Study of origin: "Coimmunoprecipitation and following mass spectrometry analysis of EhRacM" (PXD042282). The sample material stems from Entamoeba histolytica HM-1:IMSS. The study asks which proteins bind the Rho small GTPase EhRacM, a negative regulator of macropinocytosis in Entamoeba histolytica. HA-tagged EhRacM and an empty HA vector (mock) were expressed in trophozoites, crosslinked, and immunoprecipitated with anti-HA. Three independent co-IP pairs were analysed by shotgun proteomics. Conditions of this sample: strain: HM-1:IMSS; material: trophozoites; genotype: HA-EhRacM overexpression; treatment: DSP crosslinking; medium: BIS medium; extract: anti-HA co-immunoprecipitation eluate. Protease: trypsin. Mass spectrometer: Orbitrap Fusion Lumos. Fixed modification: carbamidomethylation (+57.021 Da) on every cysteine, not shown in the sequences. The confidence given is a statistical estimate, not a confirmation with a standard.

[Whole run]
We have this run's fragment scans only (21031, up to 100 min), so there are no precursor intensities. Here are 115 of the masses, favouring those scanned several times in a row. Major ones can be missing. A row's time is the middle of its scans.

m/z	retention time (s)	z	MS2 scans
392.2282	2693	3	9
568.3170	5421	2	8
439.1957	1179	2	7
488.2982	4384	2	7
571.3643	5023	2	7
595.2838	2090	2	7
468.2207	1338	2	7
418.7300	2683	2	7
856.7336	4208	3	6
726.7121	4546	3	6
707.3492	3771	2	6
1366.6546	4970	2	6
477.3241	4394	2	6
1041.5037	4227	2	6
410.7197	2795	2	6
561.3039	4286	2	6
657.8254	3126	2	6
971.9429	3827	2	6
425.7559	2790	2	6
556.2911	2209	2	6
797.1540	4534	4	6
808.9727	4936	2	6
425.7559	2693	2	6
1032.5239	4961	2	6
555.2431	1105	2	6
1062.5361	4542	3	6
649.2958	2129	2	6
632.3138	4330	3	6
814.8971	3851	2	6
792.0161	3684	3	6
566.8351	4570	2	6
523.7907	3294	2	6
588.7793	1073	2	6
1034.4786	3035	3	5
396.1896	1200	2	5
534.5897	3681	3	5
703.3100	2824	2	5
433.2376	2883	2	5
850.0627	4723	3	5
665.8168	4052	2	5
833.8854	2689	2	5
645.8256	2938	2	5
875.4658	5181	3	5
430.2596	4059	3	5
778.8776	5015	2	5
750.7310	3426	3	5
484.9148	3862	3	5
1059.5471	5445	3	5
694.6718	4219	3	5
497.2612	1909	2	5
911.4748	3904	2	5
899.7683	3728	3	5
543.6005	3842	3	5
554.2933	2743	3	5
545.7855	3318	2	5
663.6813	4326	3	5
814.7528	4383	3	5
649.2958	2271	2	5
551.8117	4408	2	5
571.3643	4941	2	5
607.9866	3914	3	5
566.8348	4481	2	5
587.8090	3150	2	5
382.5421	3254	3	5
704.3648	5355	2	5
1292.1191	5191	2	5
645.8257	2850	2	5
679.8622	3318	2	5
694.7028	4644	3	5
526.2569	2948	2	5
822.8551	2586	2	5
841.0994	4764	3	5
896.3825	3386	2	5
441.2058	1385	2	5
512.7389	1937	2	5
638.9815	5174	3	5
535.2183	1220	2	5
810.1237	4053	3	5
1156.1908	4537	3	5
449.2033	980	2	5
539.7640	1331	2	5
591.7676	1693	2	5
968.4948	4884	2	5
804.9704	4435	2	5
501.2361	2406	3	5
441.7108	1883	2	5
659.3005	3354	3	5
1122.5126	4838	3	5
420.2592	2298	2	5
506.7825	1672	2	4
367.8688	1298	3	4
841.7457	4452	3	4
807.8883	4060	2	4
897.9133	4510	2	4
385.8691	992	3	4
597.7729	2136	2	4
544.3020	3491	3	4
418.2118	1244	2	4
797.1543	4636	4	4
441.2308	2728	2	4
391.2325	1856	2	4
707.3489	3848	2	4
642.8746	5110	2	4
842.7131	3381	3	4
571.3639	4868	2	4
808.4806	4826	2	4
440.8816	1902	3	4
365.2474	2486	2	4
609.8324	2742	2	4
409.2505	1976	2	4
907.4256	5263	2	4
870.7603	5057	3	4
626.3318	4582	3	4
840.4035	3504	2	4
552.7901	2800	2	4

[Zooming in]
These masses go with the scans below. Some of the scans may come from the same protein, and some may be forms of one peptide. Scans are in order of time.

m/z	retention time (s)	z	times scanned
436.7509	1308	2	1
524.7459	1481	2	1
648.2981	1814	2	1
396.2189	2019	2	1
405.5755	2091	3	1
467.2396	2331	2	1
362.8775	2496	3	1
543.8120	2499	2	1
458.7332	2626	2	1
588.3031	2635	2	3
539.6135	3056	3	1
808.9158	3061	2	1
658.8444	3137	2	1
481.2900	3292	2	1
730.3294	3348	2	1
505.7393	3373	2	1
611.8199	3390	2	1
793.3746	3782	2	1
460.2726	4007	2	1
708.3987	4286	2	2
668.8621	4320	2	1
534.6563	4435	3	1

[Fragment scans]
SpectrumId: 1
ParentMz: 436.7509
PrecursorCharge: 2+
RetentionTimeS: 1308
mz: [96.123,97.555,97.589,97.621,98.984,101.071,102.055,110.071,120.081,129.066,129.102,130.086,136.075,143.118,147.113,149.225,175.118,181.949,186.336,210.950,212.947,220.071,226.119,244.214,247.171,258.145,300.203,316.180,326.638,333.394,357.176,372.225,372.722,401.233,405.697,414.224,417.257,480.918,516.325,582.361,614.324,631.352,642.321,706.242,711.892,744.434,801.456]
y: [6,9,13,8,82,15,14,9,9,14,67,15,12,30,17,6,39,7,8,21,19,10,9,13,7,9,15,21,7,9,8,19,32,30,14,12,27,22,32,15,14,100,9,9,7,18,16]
Peptide call: AGIDVNKR
Estimated confidence: firm, 99%
Could also be: none in contention
Peak labels:
101.07 → a2
129.07 → b2
175.12 → y1
316.18 → y5^2
357.18 → b4
372.72 → y6^2
401.23 → y7^2
417.26 → y3
516.33 → y4
614.32 → y5-17
631.35 → y5
744.43 → y6
801.46 → y7

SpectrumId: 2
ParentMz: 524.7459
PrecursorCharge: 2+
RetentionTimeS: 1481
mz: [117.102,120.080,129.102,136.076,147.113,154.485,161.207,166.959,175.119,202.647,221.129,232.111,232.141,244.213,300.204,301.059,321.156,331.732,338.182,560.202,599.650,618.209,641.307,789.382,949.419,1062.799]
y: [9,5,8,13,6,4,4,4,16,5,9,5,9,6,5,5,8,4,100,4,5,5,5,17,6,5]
Peptide call: VCNTNLDGR
Estimated confidence: firm, 99%
Could also be: none in contention
Peak labels:
175.12 → y1
232.11 → a2
232.14 → y2
789.38 → y7
949.42 → y8

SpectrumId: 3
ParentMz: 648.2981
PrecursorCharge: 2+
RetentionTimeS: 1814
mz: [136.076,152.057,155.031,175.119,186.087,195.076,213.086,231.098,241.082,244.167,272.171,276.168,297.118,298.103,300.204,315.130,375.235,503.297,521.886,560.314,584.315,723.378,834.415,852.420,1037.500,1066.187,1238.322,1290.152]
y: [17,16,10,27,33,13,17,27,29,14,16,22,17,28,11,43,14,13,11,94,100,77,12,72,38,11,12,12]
Peptide call: EEGQEYGQVTR
Estimated confidence: firm, 99%
Could also be: none in contention
Peak labels:
136.08 → immonium Y
175.12 → y1
186.09 → int(GQ)
231.10 → a2
241.08 → b2-18
276.17 → y2
297.12 → int(EGQ-18)
298.10 → b3-18
315.13 → int(EGQ)
375.24 → y3
503.30 → y4
560.31 → y5
723.38 → y6
834.42 → y7-18
852.42 → y7
1037.50 → y9

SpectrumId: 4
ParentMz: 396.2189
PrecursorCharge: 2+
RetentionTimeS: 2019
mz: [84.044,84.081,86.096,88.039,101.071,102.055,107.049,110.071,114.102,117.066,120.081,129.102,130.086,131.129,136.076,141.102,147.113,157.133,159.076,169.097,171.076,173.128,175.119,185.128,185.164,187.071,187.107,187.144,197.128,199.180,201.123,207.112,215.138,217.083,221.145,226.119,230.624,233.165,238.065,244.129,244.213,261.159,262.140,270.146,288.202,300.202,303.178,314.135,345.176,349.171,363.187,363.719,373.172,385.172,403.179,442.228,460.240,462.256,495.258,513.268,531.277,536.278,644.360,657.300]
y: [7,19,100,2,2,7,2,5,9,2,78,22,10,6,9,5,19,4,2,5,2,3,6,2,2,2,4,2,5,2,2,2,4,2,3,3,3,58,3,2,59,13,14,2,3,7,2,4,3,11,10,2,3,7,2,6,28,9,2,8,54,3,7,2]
Peptide call: FIAPTDK
Estimated confidence: firm, 99%
Could also be: none in contention
Peak labels:
84.08 → immonium K-17
86.10 → immonium L/I
88.04 → immonium D
120.08 → immonium F
129.10 → y1-18
130.09 → y1-17
141.10 → int(AP-28)
147.11 → y1
157.13 → int(IA-28)
169.10 → int(AP)
185.13 → int(IA)
217.08 → int(TD)
230.62 → y4^2
233.17 → a2
244.13 → y2-18
261.16 → b2
262.14 → y2
270.15 → int(APT)
314.14 → int(PTD)
345.18 → y3-18
363.19 → y3
385.17 → int(APTD)
442.23 → y4-18
460.24 → y4
513.27 → y5-18
531.28 → y5
644.36 → y6

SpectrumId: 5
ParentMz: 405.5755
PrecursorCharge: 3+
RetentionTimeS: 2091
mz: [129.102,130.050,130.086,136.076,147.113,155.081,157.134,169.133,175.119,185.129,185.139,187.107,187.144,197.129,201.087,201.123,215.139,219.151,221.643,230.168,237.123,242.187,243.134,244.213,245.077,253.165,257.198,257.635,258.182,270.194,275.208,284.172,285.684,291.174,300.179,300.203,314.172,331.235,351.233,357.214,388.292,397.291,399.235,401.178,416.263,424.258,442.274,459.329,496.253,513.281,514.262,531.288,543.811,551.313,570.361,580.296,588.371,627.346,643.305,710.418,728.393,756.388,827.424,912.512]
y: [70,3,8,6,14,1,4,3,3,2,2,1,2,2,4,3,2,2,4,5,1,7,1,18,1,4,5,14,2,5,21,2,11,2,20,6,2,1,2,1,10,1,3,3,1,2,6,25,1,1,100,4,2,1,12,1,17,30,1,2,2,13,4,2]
Peptide call: LREDIEALKK
Estimated confidence: firm, 99%
Could also be: none in contention
Peak labels:
129.10 → y1-18
130.09 → y1-17
147.11 → y1
157.13 → int(AL-28)
185.13 → int(AL)
201.09 → int(EA)
215.14 → int(IE-28)
230.17 → y4^2
242.19 → int(LK)
243.13 → int(IE)
245.08 → int(ED)
253.17 → b2-17
257.20 → y2-18
257.64 → b4^2
258.18 → y2-17
270.19 → b2
275.21 → y2
285.68 → y5-18^2
314.17 → int(IEA)
351.23 → y6^2
388.29 → y3
399.24 → b3
401.18 → int(RED)
459.33 → y4
496.25 → b4-18
514.26 → b4
551.31 → y9^2
570.36 → y5-18
588.37 → y5
627.35 → b5
728.39 → a6
756.39 → b6
827.42 → b7

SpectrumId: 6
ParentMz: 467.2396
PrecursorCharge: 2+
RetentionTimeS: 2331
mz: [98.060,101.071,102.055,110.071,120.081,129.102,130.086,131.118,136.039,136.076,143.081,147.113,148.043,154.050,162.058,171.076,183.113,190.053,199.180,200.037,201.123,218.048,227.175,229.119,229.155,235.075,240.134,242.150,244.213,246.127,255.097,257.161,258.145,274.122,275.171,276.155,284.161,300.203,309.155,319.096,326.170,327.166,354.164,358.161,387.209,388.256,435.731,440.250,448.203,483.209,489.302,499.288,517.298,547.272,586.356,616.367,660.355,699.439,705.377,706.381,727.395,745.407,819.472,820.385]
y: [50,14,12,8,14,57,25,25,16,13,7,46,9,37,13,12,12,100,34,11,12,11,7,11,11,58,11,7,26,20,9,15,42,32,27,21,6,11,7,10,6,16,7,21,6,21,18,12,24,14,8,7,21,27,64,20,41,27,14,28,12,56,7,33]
Peptide call: ICIVGDEK
Estimated confidence: firm, 99%
Could also be: none in contention
Peak labels:
102.06 → immonium E
129.10 → y1-18
130.09 → y1-17
147.11 → y1
246.13 → a2
258.15 → y2-18
274.12 → b2
276.16 → y2
387.21 → b3
448.20 → y4
547.27 → y5
660.36 → y6
820.39 → y7
Probably co-isolated: SM(+15.99)IPTQLK (2+), giving b2 235.08, y3 388.26, y4 489.30, y5 586.36, y6 699.44

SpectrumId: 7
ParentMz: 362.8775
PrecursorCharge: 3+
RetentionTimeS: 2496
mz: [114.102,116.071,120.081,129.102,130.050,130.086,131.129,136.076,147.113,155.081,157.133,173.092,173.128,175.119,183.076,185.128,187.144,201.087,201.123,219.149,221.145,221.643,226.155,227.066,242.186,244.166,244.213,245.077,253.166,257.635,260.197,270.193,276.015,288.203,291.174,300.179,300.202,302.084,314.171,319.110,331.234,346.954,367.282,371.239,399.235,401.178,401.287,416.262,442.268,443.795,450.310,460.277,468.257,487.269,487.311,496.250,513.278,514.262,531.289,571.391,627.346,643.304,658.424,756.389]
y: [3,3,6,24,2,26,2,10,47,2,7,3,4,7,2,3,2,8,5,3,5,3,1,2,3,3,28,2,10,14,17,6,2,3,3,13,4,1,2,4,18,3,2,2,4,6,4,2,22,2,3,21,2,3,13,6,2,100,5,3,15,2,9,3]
Compared with scan 5, this peptide measures about 128.09 Da lighter. Recurring here: scan 5's b2, b3, b4, b4^2, b5, b6 and y1. Shifted by that mass, divided by the ion's charge: scan 5's y3 to 260.20 (y2 here), y4 to 331.23 (y3 here), y5 to 460.28 (y4 here), y9^2 to 487.27 (y8^2 here).
Peptide call: LREDIEALK
Estimated confidence: firm, 99%
Could also be: none in contention
Peak labels:
129.10 → y1-18
130.09 → y1-17
147.11 → y1
157.13 → int(AL-28)
173.09 → int(EA-28)
183.08 → int(EA-18)
185.13 → int(AL)
201.09 → int(EA)
227.07 → int(ED-18)
242.19 → y2-18
245.08 → int(ED)
253.17 → b2-17
257.64 → b4^2
260.20 → y2
270.19 → b2
314.17 → int(IEA)
331.23 → y3
371.24 → a3
399.24 → b3
401.18 → int(RED)
442.27 → y4-18
460.28 → y4
487.27 → y8^2
496.25 → b4-18
514.26 → b4
627.35 → b5
756.39 → b6

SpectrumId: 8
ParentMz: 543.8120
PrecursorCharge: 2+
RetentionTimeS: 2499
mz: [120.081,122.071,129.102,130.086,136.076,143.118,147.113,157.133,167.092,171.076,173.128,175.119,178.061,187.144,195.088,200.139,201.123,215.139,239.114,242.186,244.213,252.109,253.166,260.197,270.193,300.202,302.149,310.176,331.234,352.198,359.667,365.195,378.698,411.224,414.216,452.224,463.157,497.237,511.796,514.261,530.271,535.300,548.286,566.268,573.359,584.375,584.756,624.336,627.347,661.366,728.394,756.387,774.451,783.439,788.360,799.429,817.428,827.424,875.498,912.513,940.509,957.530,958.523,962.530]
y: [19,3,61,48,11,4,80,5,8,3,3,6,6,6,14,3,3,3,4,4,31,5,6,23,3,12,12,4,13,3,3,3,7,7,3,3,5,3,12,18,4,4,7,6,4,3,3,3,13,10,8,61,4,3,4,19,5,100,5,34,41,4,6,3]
Same neutral mass as scan 7, at another charge and at about the same time. The peaks in common include that scan's b2, b4, b5, b6, y1, y2 and y3.
Peptide call: LREDIEALK
Estimated confidence: firm, 99%
Could also be: none in contention
Peak labels:
129.10 → y1-18
130.09 → y1-17
147.11 → y1
242.19 → y2-18
253.17 → b2-17
260.20 → y2
270.19 → b2
331.23 → y3
378.70 → b6^2
414.22 → b7^2
497.24 → b4-17
514.26 → b4
535.30 → prec-17^2
573.36 → y5
627.35 → b5
728.39 → a6
756.39 → b6
799.43 → a7
817.43 → y7
827.42 → b7
912.51 → a8
940.51 → b8
Probably co-isolated: GHGLSNTSTILHTYK (3+), giving b2 195.09, b3 252.11, y2 310.18, b4 365.20, y3 411.22, b5 452.22, y4 548.29, b6 566.27, y5 661.37, y6 774.45, y7 875.50, y8 962.53

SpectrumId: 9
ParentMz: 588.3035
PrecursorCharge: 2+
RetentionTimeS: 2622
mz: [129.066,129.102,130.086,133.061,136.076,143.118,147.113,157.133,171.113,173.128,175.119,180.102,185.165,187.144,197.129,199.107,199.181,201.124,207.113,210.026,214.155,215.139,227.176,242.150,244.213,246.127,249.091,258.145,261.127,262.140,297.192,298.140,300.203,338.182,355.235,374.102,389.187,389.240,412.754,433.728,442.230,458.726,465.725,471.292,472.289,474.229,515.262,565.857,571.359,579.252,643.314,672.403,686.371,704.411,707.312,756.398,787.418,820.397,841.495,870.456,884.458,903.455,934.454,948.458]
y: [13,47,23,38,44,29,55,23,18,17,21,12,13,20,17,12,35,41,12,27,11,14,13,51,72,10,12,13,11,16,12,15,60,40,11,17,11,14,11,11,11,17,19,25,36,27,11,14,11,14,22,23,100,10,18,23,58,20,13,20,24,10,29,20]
Peptide call: AGLM(+15.99)TPAEIEK
Estimated confidence: firm, 99%
Could also be: none in contention
Peak labels:
129.07 → b2
129.10 → y1-18
130.09 → y1-17
147.11 → y1
214.16 → a3
242.15 → b3
258.15 → y2-18
298.14 → int(PAE)
389.19 → b4
389.24 → y3
458.73 → y8-18^2
686.37 → y6
787.42 → y7
870.46 → y8-64
934.45 → y8

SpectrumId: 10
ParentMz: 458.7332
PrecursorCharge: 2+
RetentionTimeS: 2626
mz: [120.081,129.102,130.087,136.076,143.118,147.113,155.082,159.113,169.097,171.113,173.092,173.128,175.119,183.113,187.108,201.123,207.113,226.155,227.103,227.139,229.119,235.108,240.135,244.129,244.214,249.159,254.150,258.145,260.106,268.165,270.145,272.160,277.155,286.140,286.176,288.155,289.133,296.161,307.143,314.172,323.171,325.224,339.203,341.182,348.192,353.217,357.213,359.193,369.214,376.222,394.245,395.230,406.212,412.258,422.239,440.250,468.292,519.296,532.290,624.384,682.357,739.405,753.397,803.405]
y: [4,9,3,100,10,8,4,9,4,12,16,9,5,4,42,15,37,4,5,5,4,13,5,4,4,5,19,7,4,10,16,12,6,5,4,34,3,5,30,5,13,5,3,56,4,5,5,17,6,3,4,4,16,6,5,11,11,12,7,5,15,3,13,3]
Peptide call: YAYLVCK
Estimated confidence: firm, 99%
Could also be: none in contention
Peak labels:
129.10 → y1-18
130.09 → y1-17
136.08 → immonium Y
147.11 → y1
207.11 → a2
235.11 → b2
289.13 → y2-18
307.14 → y2
348.19 → int(AYL)
376.22 → int(YLV)
406.21 → y3
519.30 → y4
682.36 → y5
753.40 → y6

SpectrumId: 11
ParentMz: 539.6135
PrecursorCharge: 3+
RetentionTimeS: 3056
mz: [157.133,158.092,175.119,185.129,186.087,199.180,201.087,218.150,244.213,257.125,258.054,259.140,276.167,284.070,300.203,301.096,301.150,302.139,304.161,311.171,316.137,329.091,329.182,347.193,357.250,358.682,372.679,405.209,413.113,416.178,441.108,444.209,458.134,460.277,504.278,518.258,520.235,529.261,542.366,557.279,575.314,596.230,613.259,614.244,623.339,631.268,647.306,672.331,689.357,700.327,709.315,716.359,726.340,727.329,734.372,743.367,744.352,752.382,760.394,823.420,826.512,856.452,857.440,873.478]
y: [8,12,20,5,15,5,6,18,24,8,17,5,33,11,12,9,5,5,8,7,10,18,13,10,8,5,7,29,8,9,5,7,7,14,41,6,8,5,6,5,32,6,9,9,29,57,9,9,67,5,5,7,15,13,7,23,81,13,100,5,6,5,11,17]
Peptide call: DGKDSQLIANAVETR
Estimated confidence: firm, 99%
Could also be: none in contention
Peak labels:
157.13 → int(IA-28)
158.09 → y1-17
175.12 → y1
185.13 → int(IA)
186.09 → int(AN)
257.13 → int(ANA)
259.14 → y2-17
276.17 → y2
301.15 → b3
311.17 → int(SQL-18)
316.14 → b6^2
329.18 → int(SQL)
372.68 → b7^2
405.21 → y3
416.18 → b4
444.21 → int(DSQL)
504.28 → y4
557.28 → b11^2
575.31 → y5
613.26 → b6-18
614.24 → b6-17
631.27 → b6
672.33 → y6-17
689.36 → y6
716.36 → a7
726.34 → b7-18
727.33 → b7-17
743.37 → y7-17
744.35 → b7
760.39 → y7
856.45 → y8-17
857.44 → b8
873.48 → y8

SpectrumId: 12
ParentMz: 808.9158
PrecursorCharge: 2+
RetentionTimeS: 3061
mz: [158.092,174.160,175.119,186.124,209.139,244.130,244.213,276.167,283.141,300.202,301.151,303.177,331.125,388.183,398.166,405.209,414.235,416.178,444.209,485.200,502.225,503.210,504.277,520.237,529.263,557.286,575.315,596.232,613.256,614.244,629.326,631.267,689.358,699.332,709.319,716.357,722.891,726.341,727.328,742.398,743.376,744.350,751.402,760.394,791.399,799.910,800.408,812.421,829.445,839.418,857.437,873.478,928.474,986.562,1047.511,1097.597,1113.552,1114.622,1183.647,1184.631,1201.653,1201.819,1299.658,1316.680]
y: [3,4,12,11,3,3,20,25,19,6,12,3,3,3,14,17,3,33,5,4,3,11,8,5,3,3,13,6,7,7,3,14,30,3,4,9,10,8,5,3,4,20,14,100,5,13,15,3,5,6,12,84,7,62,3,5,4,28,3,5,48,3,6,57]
The same neutral mass as scan 11, in a different charge state and at about the same time. The peaks in common include that scan's y1, y2, y3, y4, y5, y6, y7 and y8.
Peptide call: DGKDSQLIANAVETR
Estimated confidence: firm, 99%
Could also be: none in contention
Peak labels:
158.09 → y1-17
175.12 → y1
186.12 → int(GK)
244.13 → int(KD)
276.17 → y2
283.14 → b3-18
301.15 → b3
331.13 → int(DSQ)
388.18 → y3-17
398.17 → b4-18
405.21 → y3
416.18 → b4
444.21 → int(DSQL)
485.20 → b5-18
503.21 → b5
504.28 → y4
557.29 → b11^2
575.32 → y5
613.26 → b6-18
614.24 → b6-17
631.27 → b6
689.36 → y6
716.36 → a7
722.89 → y13^2
726.34 → b7-18
727.33 → b7-17
743.38 → y7-17
744.35 → b7
751.40 → y14^2
760.39 → y7
799.91 → prec-18^2
800.41 → prec-17^2
829.45 → a8
839.42 → b8-18
857.44 → b8
873.48 → y8
928.47 → b9
986.56 → y9
1097.60 → y10-17
1113.55 → b11
1114.62 → y10
1183.65 → y11-18
1184.63 → y11-17
1201.65 → y11
1299.66 → y12-17
1316.68 → y12

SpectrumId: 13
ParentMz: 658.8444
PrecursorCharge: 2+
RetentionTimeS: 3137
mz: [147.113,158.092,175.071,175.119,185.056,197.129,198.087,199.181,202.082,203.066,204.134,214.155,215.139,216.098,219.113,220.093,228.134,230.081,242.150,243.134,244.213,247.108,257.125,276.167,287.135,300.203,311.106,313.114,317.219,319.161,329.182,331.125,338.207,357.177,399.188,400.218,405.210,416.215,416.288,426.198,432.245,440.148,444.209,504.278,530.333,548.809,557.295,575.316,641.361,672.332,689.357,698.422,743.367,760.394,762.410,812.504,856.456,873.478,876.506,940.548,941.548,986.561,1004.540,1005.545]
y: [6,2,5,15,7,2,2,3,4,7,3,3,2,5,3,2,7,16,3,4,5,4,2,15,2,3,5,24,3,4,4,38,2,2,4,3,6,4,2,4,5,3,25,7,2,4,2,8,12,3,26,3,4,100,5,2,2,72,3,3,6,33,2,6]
Compared with scan 12, the neutral mass is about 300.14 Da lighter. The peaks in common include that scan's y2, y3, y4, y5, y6, y7, y8 and y9. Moved by the same mass: that scan's b5 to 203.07 (b2 here), b6 to 331.13 (b3 here), b7 to 444.21 (b4 here), b8 to 557.30 (b5 here).
Peptide call: DSQLIANAVETR
Estimated confidence: firm, 99%
Could also be: none in contention
Peak labels:
158.09 → y1-17
175.07 → a2
175.12 → y1
185.06 → b2-18
198.09 → int(SQ-18)
203.07 → b2
214.16 → int(QL-28)
216.10 → int(SQ)
242.15 → int(QL)
257.13 → int(ANA)
276.17 → y2
313.11 → b3-18
329.18 → int(SQL)
331.13 → b3
405.21 → y3
416.22 → a4
426.20 → b4-18
444.21 → b4
504.28 → y4
548.81 → y10-18^2
557.30 → b5
575.32 → y5
672.33 → y6-17
689.36 → y6
743.37 → y7-17
760.39 → y7
856.46 → y8-17
873.48 → y8
986.56 → y9
Probably co-isolated: YM(+15.99)ELAQM(+15.99)VGLK (2+), giving y1 147.11, b2 311.11, y3 317.22, y4 416.29, b3 440.15, y9 1004.54

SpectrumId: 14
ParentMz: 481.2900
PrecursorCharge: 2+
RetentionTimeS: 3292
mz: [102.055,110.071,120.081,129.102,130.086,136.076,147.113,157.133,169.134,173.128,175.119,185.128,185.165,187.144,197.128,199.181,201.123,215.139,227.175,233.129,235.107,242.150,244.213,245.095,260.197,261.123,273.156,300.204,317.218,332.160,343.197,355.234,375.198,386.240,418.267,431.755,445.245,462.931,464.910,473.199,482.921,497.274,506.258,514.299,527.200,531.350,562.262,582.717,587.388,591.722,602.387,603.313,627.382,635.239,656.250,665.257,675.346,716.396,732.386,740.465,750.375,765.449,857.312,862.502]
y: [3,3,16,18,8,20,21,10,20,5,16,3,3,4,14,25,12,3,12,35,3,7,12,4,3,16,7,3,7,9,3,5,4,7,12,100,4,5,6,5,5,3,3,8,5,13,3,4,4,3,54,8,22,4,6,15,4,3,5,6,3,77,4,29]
Peptide call: VPYALTGIK
Estimated confidence: firm, 99%
Could also be: none in contention
Peak labels:
129.10 → y1-18
130.09 → y1-17
136.08 → immonium Y
147.11 → y1
157.13 → int(AL-28)
169.13 → a2
185.13 → int(AL)
187.14 → int(LT-28)
197.13 → b2
201.12 → y4-17^2
215.14 → int(LT)
233.13 → int(PY-28)
235.11 → int(YA)
260.20 → y2
261.12 → int(PY)
317.22 → y3
332.16 → int(PYA)
343.20 → int(ALTG)
418.27 → y4
431.76 → y8^2
445.25 → int(PYAL)
531.35 → y5
602.39 → y6
603.31 → int(PYALTG)
765.45 → y7
862.50 → y8

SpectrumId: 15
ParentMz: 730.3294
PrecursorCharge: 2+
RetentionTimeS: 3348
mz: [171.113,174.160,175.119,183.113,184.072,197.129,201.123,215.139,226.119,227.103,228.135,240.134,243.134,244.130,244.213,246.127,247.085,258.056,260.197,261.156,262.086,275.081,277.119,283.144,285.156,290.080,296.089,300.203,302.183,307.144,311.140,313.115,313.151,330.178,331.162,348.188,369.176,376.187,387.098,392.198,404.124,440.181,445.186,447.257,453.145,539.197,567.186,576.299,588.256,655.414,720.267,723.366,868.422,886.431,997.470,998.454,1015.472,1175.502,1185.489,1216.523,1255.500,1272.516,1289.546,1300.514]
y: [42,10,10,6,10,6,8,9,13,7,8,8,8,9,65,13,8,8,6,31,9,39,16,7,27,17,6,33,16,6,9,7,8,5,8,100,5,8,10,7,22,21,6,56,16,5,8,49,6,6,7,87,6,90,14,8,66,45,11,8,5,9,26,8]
Peptide call: GLNCEYFEVSNK
Estimated confidence: firm, 99%
Could also be: none in contention
Peak labels:
171.11 → b2
228.14 → int(LN)
244.13 → y2-17
247.09 → int(NC-28)
261.16 → y2
262.09 → int(CE-28)
275.08 → int(NC)
277.12 → int(FE)
283.14 → int(YF-28)
285.16 → b3
290.08 → int(CE)
311.14 → int(YF)
330.18 → y3-18
331.16 → y3-17
348.19 → y3
376.19 → int(FEV)
404.12 → int(NCE)
440.18 → int(EYF)
445.19 → b4
447.26 → y4
453.15 → int(CEY)
567.19 → int(NCEY)
576.30 → y5
588.26 → y9^2
720.27 → b6-17
723.37 → y6
868.42 → y7-18
886.43 → y7
997.47 → y8-18
998.45 → y8-17
1015.47 → y8
1175.50 → y9
1272.52 → y10-17
1289.55 → y10

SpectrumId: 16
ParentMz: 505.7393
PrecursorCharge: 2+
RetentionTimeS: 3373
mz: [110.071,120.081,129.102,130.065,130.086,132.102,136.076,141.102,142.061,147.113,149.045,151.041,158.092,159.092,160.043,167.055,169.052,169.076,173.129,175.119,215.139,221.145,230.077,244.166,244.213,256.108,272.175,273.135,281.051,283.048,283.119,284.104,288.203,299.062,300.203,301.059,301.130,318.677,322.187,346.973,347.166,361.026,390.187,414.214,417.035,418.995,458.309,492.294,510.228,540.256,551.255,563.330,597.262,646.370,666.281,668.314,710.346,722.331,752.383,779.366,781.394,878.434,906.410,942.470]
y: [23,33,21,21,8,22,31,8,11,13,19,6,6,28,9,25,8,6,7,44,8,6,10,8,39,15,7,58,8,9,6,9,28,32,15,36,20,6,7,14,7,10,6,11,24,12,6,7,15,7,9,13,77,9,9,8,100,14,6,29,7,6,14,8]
Peptide call: NWLSYGDR
Estimated confidence: firm, 99%
Could also be: none in contention
Peak labels:
136.08 → immonium Y
158.09 → y1-17
159.09 → immonium W
175.12 → y1
273.14 → a2
283.12 → b2-18
284.10 → b2-17
301.13 → b2
347.17 → y3
414.21 → b3
510.23 → y4
597.26 → y5
710.35 → y6

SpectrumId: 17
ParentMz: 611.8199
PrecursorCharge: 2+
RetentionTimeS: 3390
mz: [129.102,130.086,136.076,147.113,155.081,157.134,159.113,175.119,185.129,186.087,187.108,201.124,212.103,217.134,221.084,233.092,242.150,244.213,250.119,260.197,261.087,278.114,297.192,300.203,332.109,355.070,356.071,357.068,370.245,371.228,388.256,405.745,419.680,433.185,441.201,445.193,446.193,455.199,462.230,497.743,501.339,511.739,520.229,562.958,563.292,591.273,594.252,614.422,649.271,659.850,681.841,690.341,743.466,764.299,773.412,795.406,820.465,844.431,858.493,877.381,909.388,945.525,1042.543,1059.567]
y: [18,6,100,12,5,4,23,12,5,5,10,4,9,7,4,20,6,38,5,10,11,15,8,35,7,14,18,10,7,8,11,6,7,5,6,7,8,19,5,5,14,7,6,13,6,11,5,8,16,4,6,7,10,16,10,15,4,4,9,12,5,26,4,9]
Peptide call: YNSDEIIQLK
Estimated confidence: firm, 99%
Could also be: none in contention
Peak labels:
129.10 → y1-18
130.09 → y1-17
136.08 → immonium Y
147.11 → y1
250.12 → a2
260.20 → y2
261.09 → b2-17
278.11 → b2
332.11 → int(SDE)
370.25 → y3-18
371.23 → y3-17
388.26 → y3
445.19 → int(SDEI)
501.34 → y4
614.42 → y5
743.47 → y6
858.49 → y7
945.53 → y8
1042.54 → y9-17
1059.57 → y9

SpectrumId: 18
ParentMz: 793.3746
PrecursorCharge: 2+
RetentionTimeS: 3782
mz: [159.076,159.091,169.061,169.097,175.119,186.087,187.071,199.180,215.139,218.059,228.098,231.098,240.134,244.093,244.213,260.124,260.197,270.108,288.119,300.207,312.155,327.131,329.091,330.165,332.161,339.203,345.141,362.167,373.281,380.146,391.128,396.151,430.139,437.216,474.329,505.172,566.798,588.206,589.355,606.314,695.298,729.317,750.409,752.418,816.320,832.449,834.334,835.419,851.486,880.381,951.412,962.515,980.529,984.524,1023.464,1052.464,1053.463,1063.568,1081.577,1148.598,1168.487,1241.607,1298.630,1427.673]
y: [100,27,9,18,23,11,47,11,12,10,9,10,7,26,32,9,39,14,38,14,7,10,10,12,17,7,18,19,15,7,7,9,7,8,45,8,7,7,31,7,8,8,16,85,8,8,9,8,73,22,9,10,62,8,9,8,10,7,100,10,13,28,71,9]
Peptide call: TGEGCTEVYDTLLK
Estimated confidence: firm, 99%
Could also be: none in contention
Peak labels:
159.08 → b2
169.06 → int(GE-18)
187.07 → int(GE)
215.14 → int(TL)
218.06 → int(GC)
231.10 → int(TE)
244.09 → int(GEG)
260.12 → a3
260.20 → y2
270.11 → b3-18
288.12 → b3
312.16 → int(TEV-18)
327.13 → b4-18
330.17 → int(TEV)
345.14 → b4
373.28 → y3
380.15 → int(YDT)
391.13 → int(CTE)
474.33 → y4
505.17 → b5
588.21 → b6-18
589.36 → y5
752.42 → y6
816.32 → b8-18
834.33 → b8
851.49 → y7
962.52 → y8-18
980.53 → y8
1063.57 → y9-18
1081.58 → y9
1241.61 → y10
1298.63 → y11
1427.67 → y12

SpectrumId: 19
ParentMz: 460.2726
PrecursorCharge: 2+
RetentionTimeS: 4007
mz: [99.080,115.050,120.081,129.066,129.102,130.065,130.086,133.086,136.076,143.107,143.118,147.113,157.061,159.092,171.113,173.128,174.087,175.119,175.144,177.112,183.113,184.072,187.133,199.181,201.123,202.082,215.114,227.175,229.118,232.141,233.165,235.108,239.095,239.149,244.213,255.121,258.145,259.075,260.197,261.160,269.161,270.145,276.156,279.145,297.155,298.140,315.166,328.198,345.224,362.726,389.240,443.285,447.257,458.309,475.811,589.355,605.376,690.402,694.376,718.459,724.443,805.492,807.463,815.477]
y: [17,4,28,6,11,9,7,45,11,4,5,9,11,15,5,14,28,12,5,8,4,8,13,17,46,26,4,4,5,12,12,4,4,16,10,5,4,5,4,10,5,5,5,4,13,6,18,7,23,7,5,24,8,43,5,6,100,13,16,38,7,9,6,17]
Peptide call: NSLFILGR
Estimated confidence: firm, 99%
Could also be: none in contention
Peak labels:
120.08 → immonium F
143.12 → int(LG-28)
171.11 → int(LG)
173.13 → int(SL-28)
174.09 → a2
175.12 → y1
183.11 → int(SL-18)
184.07 → b2-18
199.18 → int(IL-28)
201.12 → int(SL)
202.08 → b2
215.11 → y2-17
227.18 → int(IL)
232.14 → y2
233.17 → int(LF-28)
261.16 → int(LF)
297.16 → b3-18
298.14 → b3-17
315.17 → b3
328.20 → y3-17
345.22 → y3
458.31 → y4
605.38 → y5
718.46 → y6
805.49 → y7

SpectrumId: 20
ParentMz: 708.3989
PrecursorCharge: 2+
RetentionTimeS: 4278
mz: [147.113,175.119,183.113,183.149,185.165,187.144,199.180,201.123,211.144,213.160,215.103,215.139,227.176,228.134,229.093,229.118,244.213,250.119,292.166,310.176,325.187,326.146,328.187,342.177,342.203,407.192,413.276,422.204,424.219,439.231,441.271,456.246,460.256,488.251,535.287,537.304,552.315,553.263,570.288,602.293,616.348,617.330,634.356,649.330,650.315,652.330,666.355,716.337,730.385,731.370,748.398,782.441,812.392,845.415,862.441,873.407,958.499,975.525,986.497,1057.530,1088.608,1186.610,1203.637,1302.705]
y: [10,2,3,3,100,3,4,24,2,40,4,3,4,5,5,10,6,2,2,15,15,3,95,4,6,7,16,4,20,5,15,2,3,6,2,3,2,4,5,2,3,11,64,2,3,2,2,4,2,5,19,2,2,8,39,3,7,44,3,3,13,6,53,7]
Peptide call: IVDILNNPLNYK
Estimated confidence: firm, 99%
Could also be: none in contention
Peak labels:
147.11 → y1
183.15 → int(PL-28)
185.17 → a2
199.18 → int(IL-28)
201.12 → int(DI-28)
211.14 → int(PL)
213.16 → b2
215.10 → int(VD)
227.18 → int(IL)
228.13 → int(LN)
229.09 → int(NN)
229.12 → int(DI)
292.17 → y2-18
310.18 → y2
325.19 → int(NPL)
326.15 → int(NNP)
328.19 → b3
342.18 → int(LNN)
342.20 → int(DIL)
407.19 → y3-17
413.28 → a4
424.22 → y3
439.23 → int(LNNP)
441.27 → b4
456.25 → int(DILN)
488.25 → int(PLNY)
537.30 → y4
617.33 → y5-17
634.36 → y5
731.37 → y6-17
748.40 → y6
782.44 → b7
845.42 → y7-17
862.44 → y7
958.50 → y8-17
975.53 → y8
1088.61 → y9
1186.61 → y10-17
1203.64 → y10
1302.71 → y11

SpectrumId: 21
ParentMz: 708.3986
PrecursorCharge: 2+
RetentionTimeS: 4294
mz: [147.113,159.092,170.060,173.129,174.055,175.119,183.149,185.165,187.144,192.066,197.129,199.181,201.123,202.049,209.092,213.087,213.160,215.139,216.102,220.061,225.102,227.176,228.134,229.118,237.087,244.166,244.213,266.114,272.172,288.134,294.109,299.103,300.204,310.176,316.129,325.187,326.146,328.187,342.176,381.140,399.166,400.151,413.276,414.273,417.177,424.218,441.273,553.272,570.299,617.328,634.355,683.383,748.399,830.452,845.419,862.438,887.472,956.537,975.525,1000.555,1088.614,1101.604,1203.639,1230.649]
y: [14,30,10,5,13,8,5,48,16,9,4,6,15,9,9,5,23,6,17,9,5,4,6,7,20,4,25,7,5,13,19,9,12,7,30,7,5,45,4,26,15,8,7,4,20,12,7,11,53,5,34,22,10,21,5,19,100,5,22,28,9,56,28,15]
Same precursor as scan 20 and at about the same time. Recurring here: that scan's y2, y3, y5, y6, y7, y8, y9 and y10.
Peptide call: IVDILNNPLNYK
Estimated confidence: firm, 99%
Could also be: none in contention
Peak labels:
147.11 → y1
185.17 → a2
213.16 → b2
310.18 → y2
325.19 → int(NPL)
326.15 → int(NNP)
328.19 → b3
342.18 → int(LNN)
413.28 → a4
424.22 → y3
441.27 → b4
617.33 → y5-17
634.36 → y5
748.40 → y6
845.42 → y7-17
862.44 → y7
975.53 → y8
1088.61 → y9
1203.64 → y10
Probably co-isolated: WETIGFLPNSPR (2+), giving y1 175.12, y2 272.17, b2 316.13, b3 417.18, y5 570.30, y6 683.38, y7 830.45, y8 887.47, y9 1000.56, y10 1101.60, y11 1230.65

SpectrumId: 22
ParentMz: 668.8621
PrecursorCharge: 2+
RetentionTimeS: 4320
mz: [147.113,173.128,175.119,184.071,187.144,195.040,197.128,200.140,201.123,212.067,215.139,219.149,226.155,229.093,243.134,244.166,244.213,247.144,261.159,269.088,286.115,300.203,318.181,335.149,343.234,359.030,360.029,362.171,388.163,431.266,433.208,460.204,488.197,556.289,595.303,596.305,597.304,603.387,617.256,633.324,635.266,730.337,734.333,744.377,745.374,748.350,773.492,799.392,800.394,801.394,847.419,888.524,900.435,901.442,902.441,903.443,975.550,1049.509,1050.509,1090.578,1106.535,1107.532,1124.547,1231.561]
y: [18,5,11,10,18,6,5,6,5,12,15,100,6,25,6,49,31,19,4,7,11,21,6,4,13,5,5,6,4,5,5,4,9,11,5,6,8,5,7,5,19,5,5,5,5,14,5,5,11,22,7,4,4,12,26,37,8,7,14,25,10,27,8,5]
Peptide call: FVDSDGLFIVPK
Estimated confidence: firm, 99%
Could also be: none in contention
Peak labels:
147.11 → y1
219.15 → a2
226.16 → y2-18
244.17 → y2
247.14 → b2
318.18 → int(GLF)
343.23 → y3
362.17 → b3
431.27 → int(GLFI)
433.21 → int(DGLF)
603.39 → y5
734.33 → b7
773.49 → y7
888.52 → y8
975.55 → y9
1090.58 → y10

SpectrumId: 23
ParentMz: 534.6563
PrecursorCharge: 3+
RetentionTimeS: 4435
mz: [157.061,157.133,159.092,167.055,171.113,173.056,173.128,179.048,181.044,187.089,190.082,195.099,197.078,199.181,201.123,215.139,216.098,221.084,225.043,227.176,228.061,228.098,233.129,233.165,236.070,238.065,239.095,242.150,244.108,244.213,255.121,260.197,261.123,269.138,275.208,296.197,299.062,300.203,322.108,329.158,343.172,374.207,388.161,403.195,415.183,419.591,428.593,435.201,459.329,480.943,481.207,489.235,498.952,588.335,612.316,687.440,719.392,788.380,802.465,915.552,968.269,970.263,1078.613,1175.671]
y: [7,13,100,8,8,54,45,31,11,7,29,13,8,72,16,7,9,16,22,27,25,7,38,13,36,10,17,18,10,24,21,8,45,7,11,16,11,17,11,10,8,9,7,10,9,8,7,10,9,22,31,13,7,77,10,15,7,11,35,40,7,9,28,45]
Peptide call: ILSLPYIDVEAIKK
Estimated confidence: firm, 99%
Could also be: none in contention
Peak labels:
199.18 → a2
227.18 → b2
275.21 → y2
296.20 → b3-18
374.21 → int(LPY)
415.18 → int(DVEA)
459.33 → y4
489.24 → int(PYID)
588.34 → y10^2
687.44 → y6
802.47 → y7
915.55 → y8
1078.61 → y9
1175.67 → y10

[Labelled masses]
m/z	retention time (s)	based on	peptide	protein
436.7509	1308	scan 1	AGIDVNKR	RPS18
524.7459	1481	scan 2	VCNTNLDGR	RPS18
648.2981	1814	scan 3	EEGQEYGQVTR	Eukaryotic translation initiation factor 4C (C4LVH5)
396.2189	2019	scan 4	FIAPTDK	Rab family GTPase (A0A8U0WPH7)
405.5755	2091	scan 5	LREDIEALKK	RPS18
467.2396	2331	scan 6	ICIVGDEK	Rab family GTPase (A0A8U0WPH7)
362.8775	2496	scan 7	LREDIEALK	RPS18
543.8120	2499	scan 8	LREDIEALK	RPS18
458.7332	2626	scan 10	YAYLVCK	RPS18
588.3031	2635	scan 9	AGLM(+15.99)TPAEIEK	RPS18
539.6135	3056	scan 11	DGKDSQLIANAVETR	RPS18
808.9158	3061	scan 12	DGKDSQLIANAVETR	RPS18
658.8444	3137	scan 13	DSQLIANAVETR	RPS18
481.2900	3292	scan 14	VPYALTGIK	RPS18
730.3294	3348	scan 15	GLNCEYFEVSNK	Rab family GTPase (A0A8U0WPH7)
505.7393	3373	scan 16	NWLSYGDR	Rab family GTPase (A0A8U0WPH7)
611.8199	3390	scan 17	YNSDEIIQLK	Eukaryotic translation initiation factor 4C (C4LVH5)
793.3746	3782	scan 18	TGEGCTEVYDTLLK	Rab family GTPase (A0A8U0WPH7)
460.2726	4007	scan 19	NSLFILGR	Phosphoglucomutase/phosphomannomutase family protein (C4M1K5)
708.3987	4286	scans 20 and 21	IVDILNNPLNYK	RPS18
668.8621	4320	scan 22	FVDSDGLFIVPK	Phosphoglucomutase/phosphomannomutase family protein (C4M1K5)
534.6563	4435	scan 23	ILSLPYIDVEAIKK	Phosphoglucomutase/phosphomannomutase family protein (C4M1K5)

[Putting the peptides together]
- Scans 1, 2, 5, 7, 8, 9, 10, 11, 12, 13, 14, 20 and 21: 10 peptides of Small ribosomal subunit protein uS13 (RPS18, P48151). These scans cover residues 16-24, 27-35, 41-47, 49-79 and 93-117 of its 155 residues.
- Scans 3 and 17: 2 peptides of Eukaryotic translation initiation factor 4C (EHI_103300, C4LVH5). These scans cover residues 30-40 and 95-104 of its 171 residues.
- Scans 4, 6, 15, 16 and 18: 5 peptides of Rab family GTPase (EHI_118920, A0A8U0WPH7). These scans cover residues 9-16, 96-103, 135-160 and 166-172 of its 196 residues.
- Scans 19, 22 and 23: 3 peptides of Phosphoglucomutase/phosphomannomutase family protein (EHI_084950, C4M1K5). These scans cover residues 43-50, 114-125 and 161-174 of its 454 residues.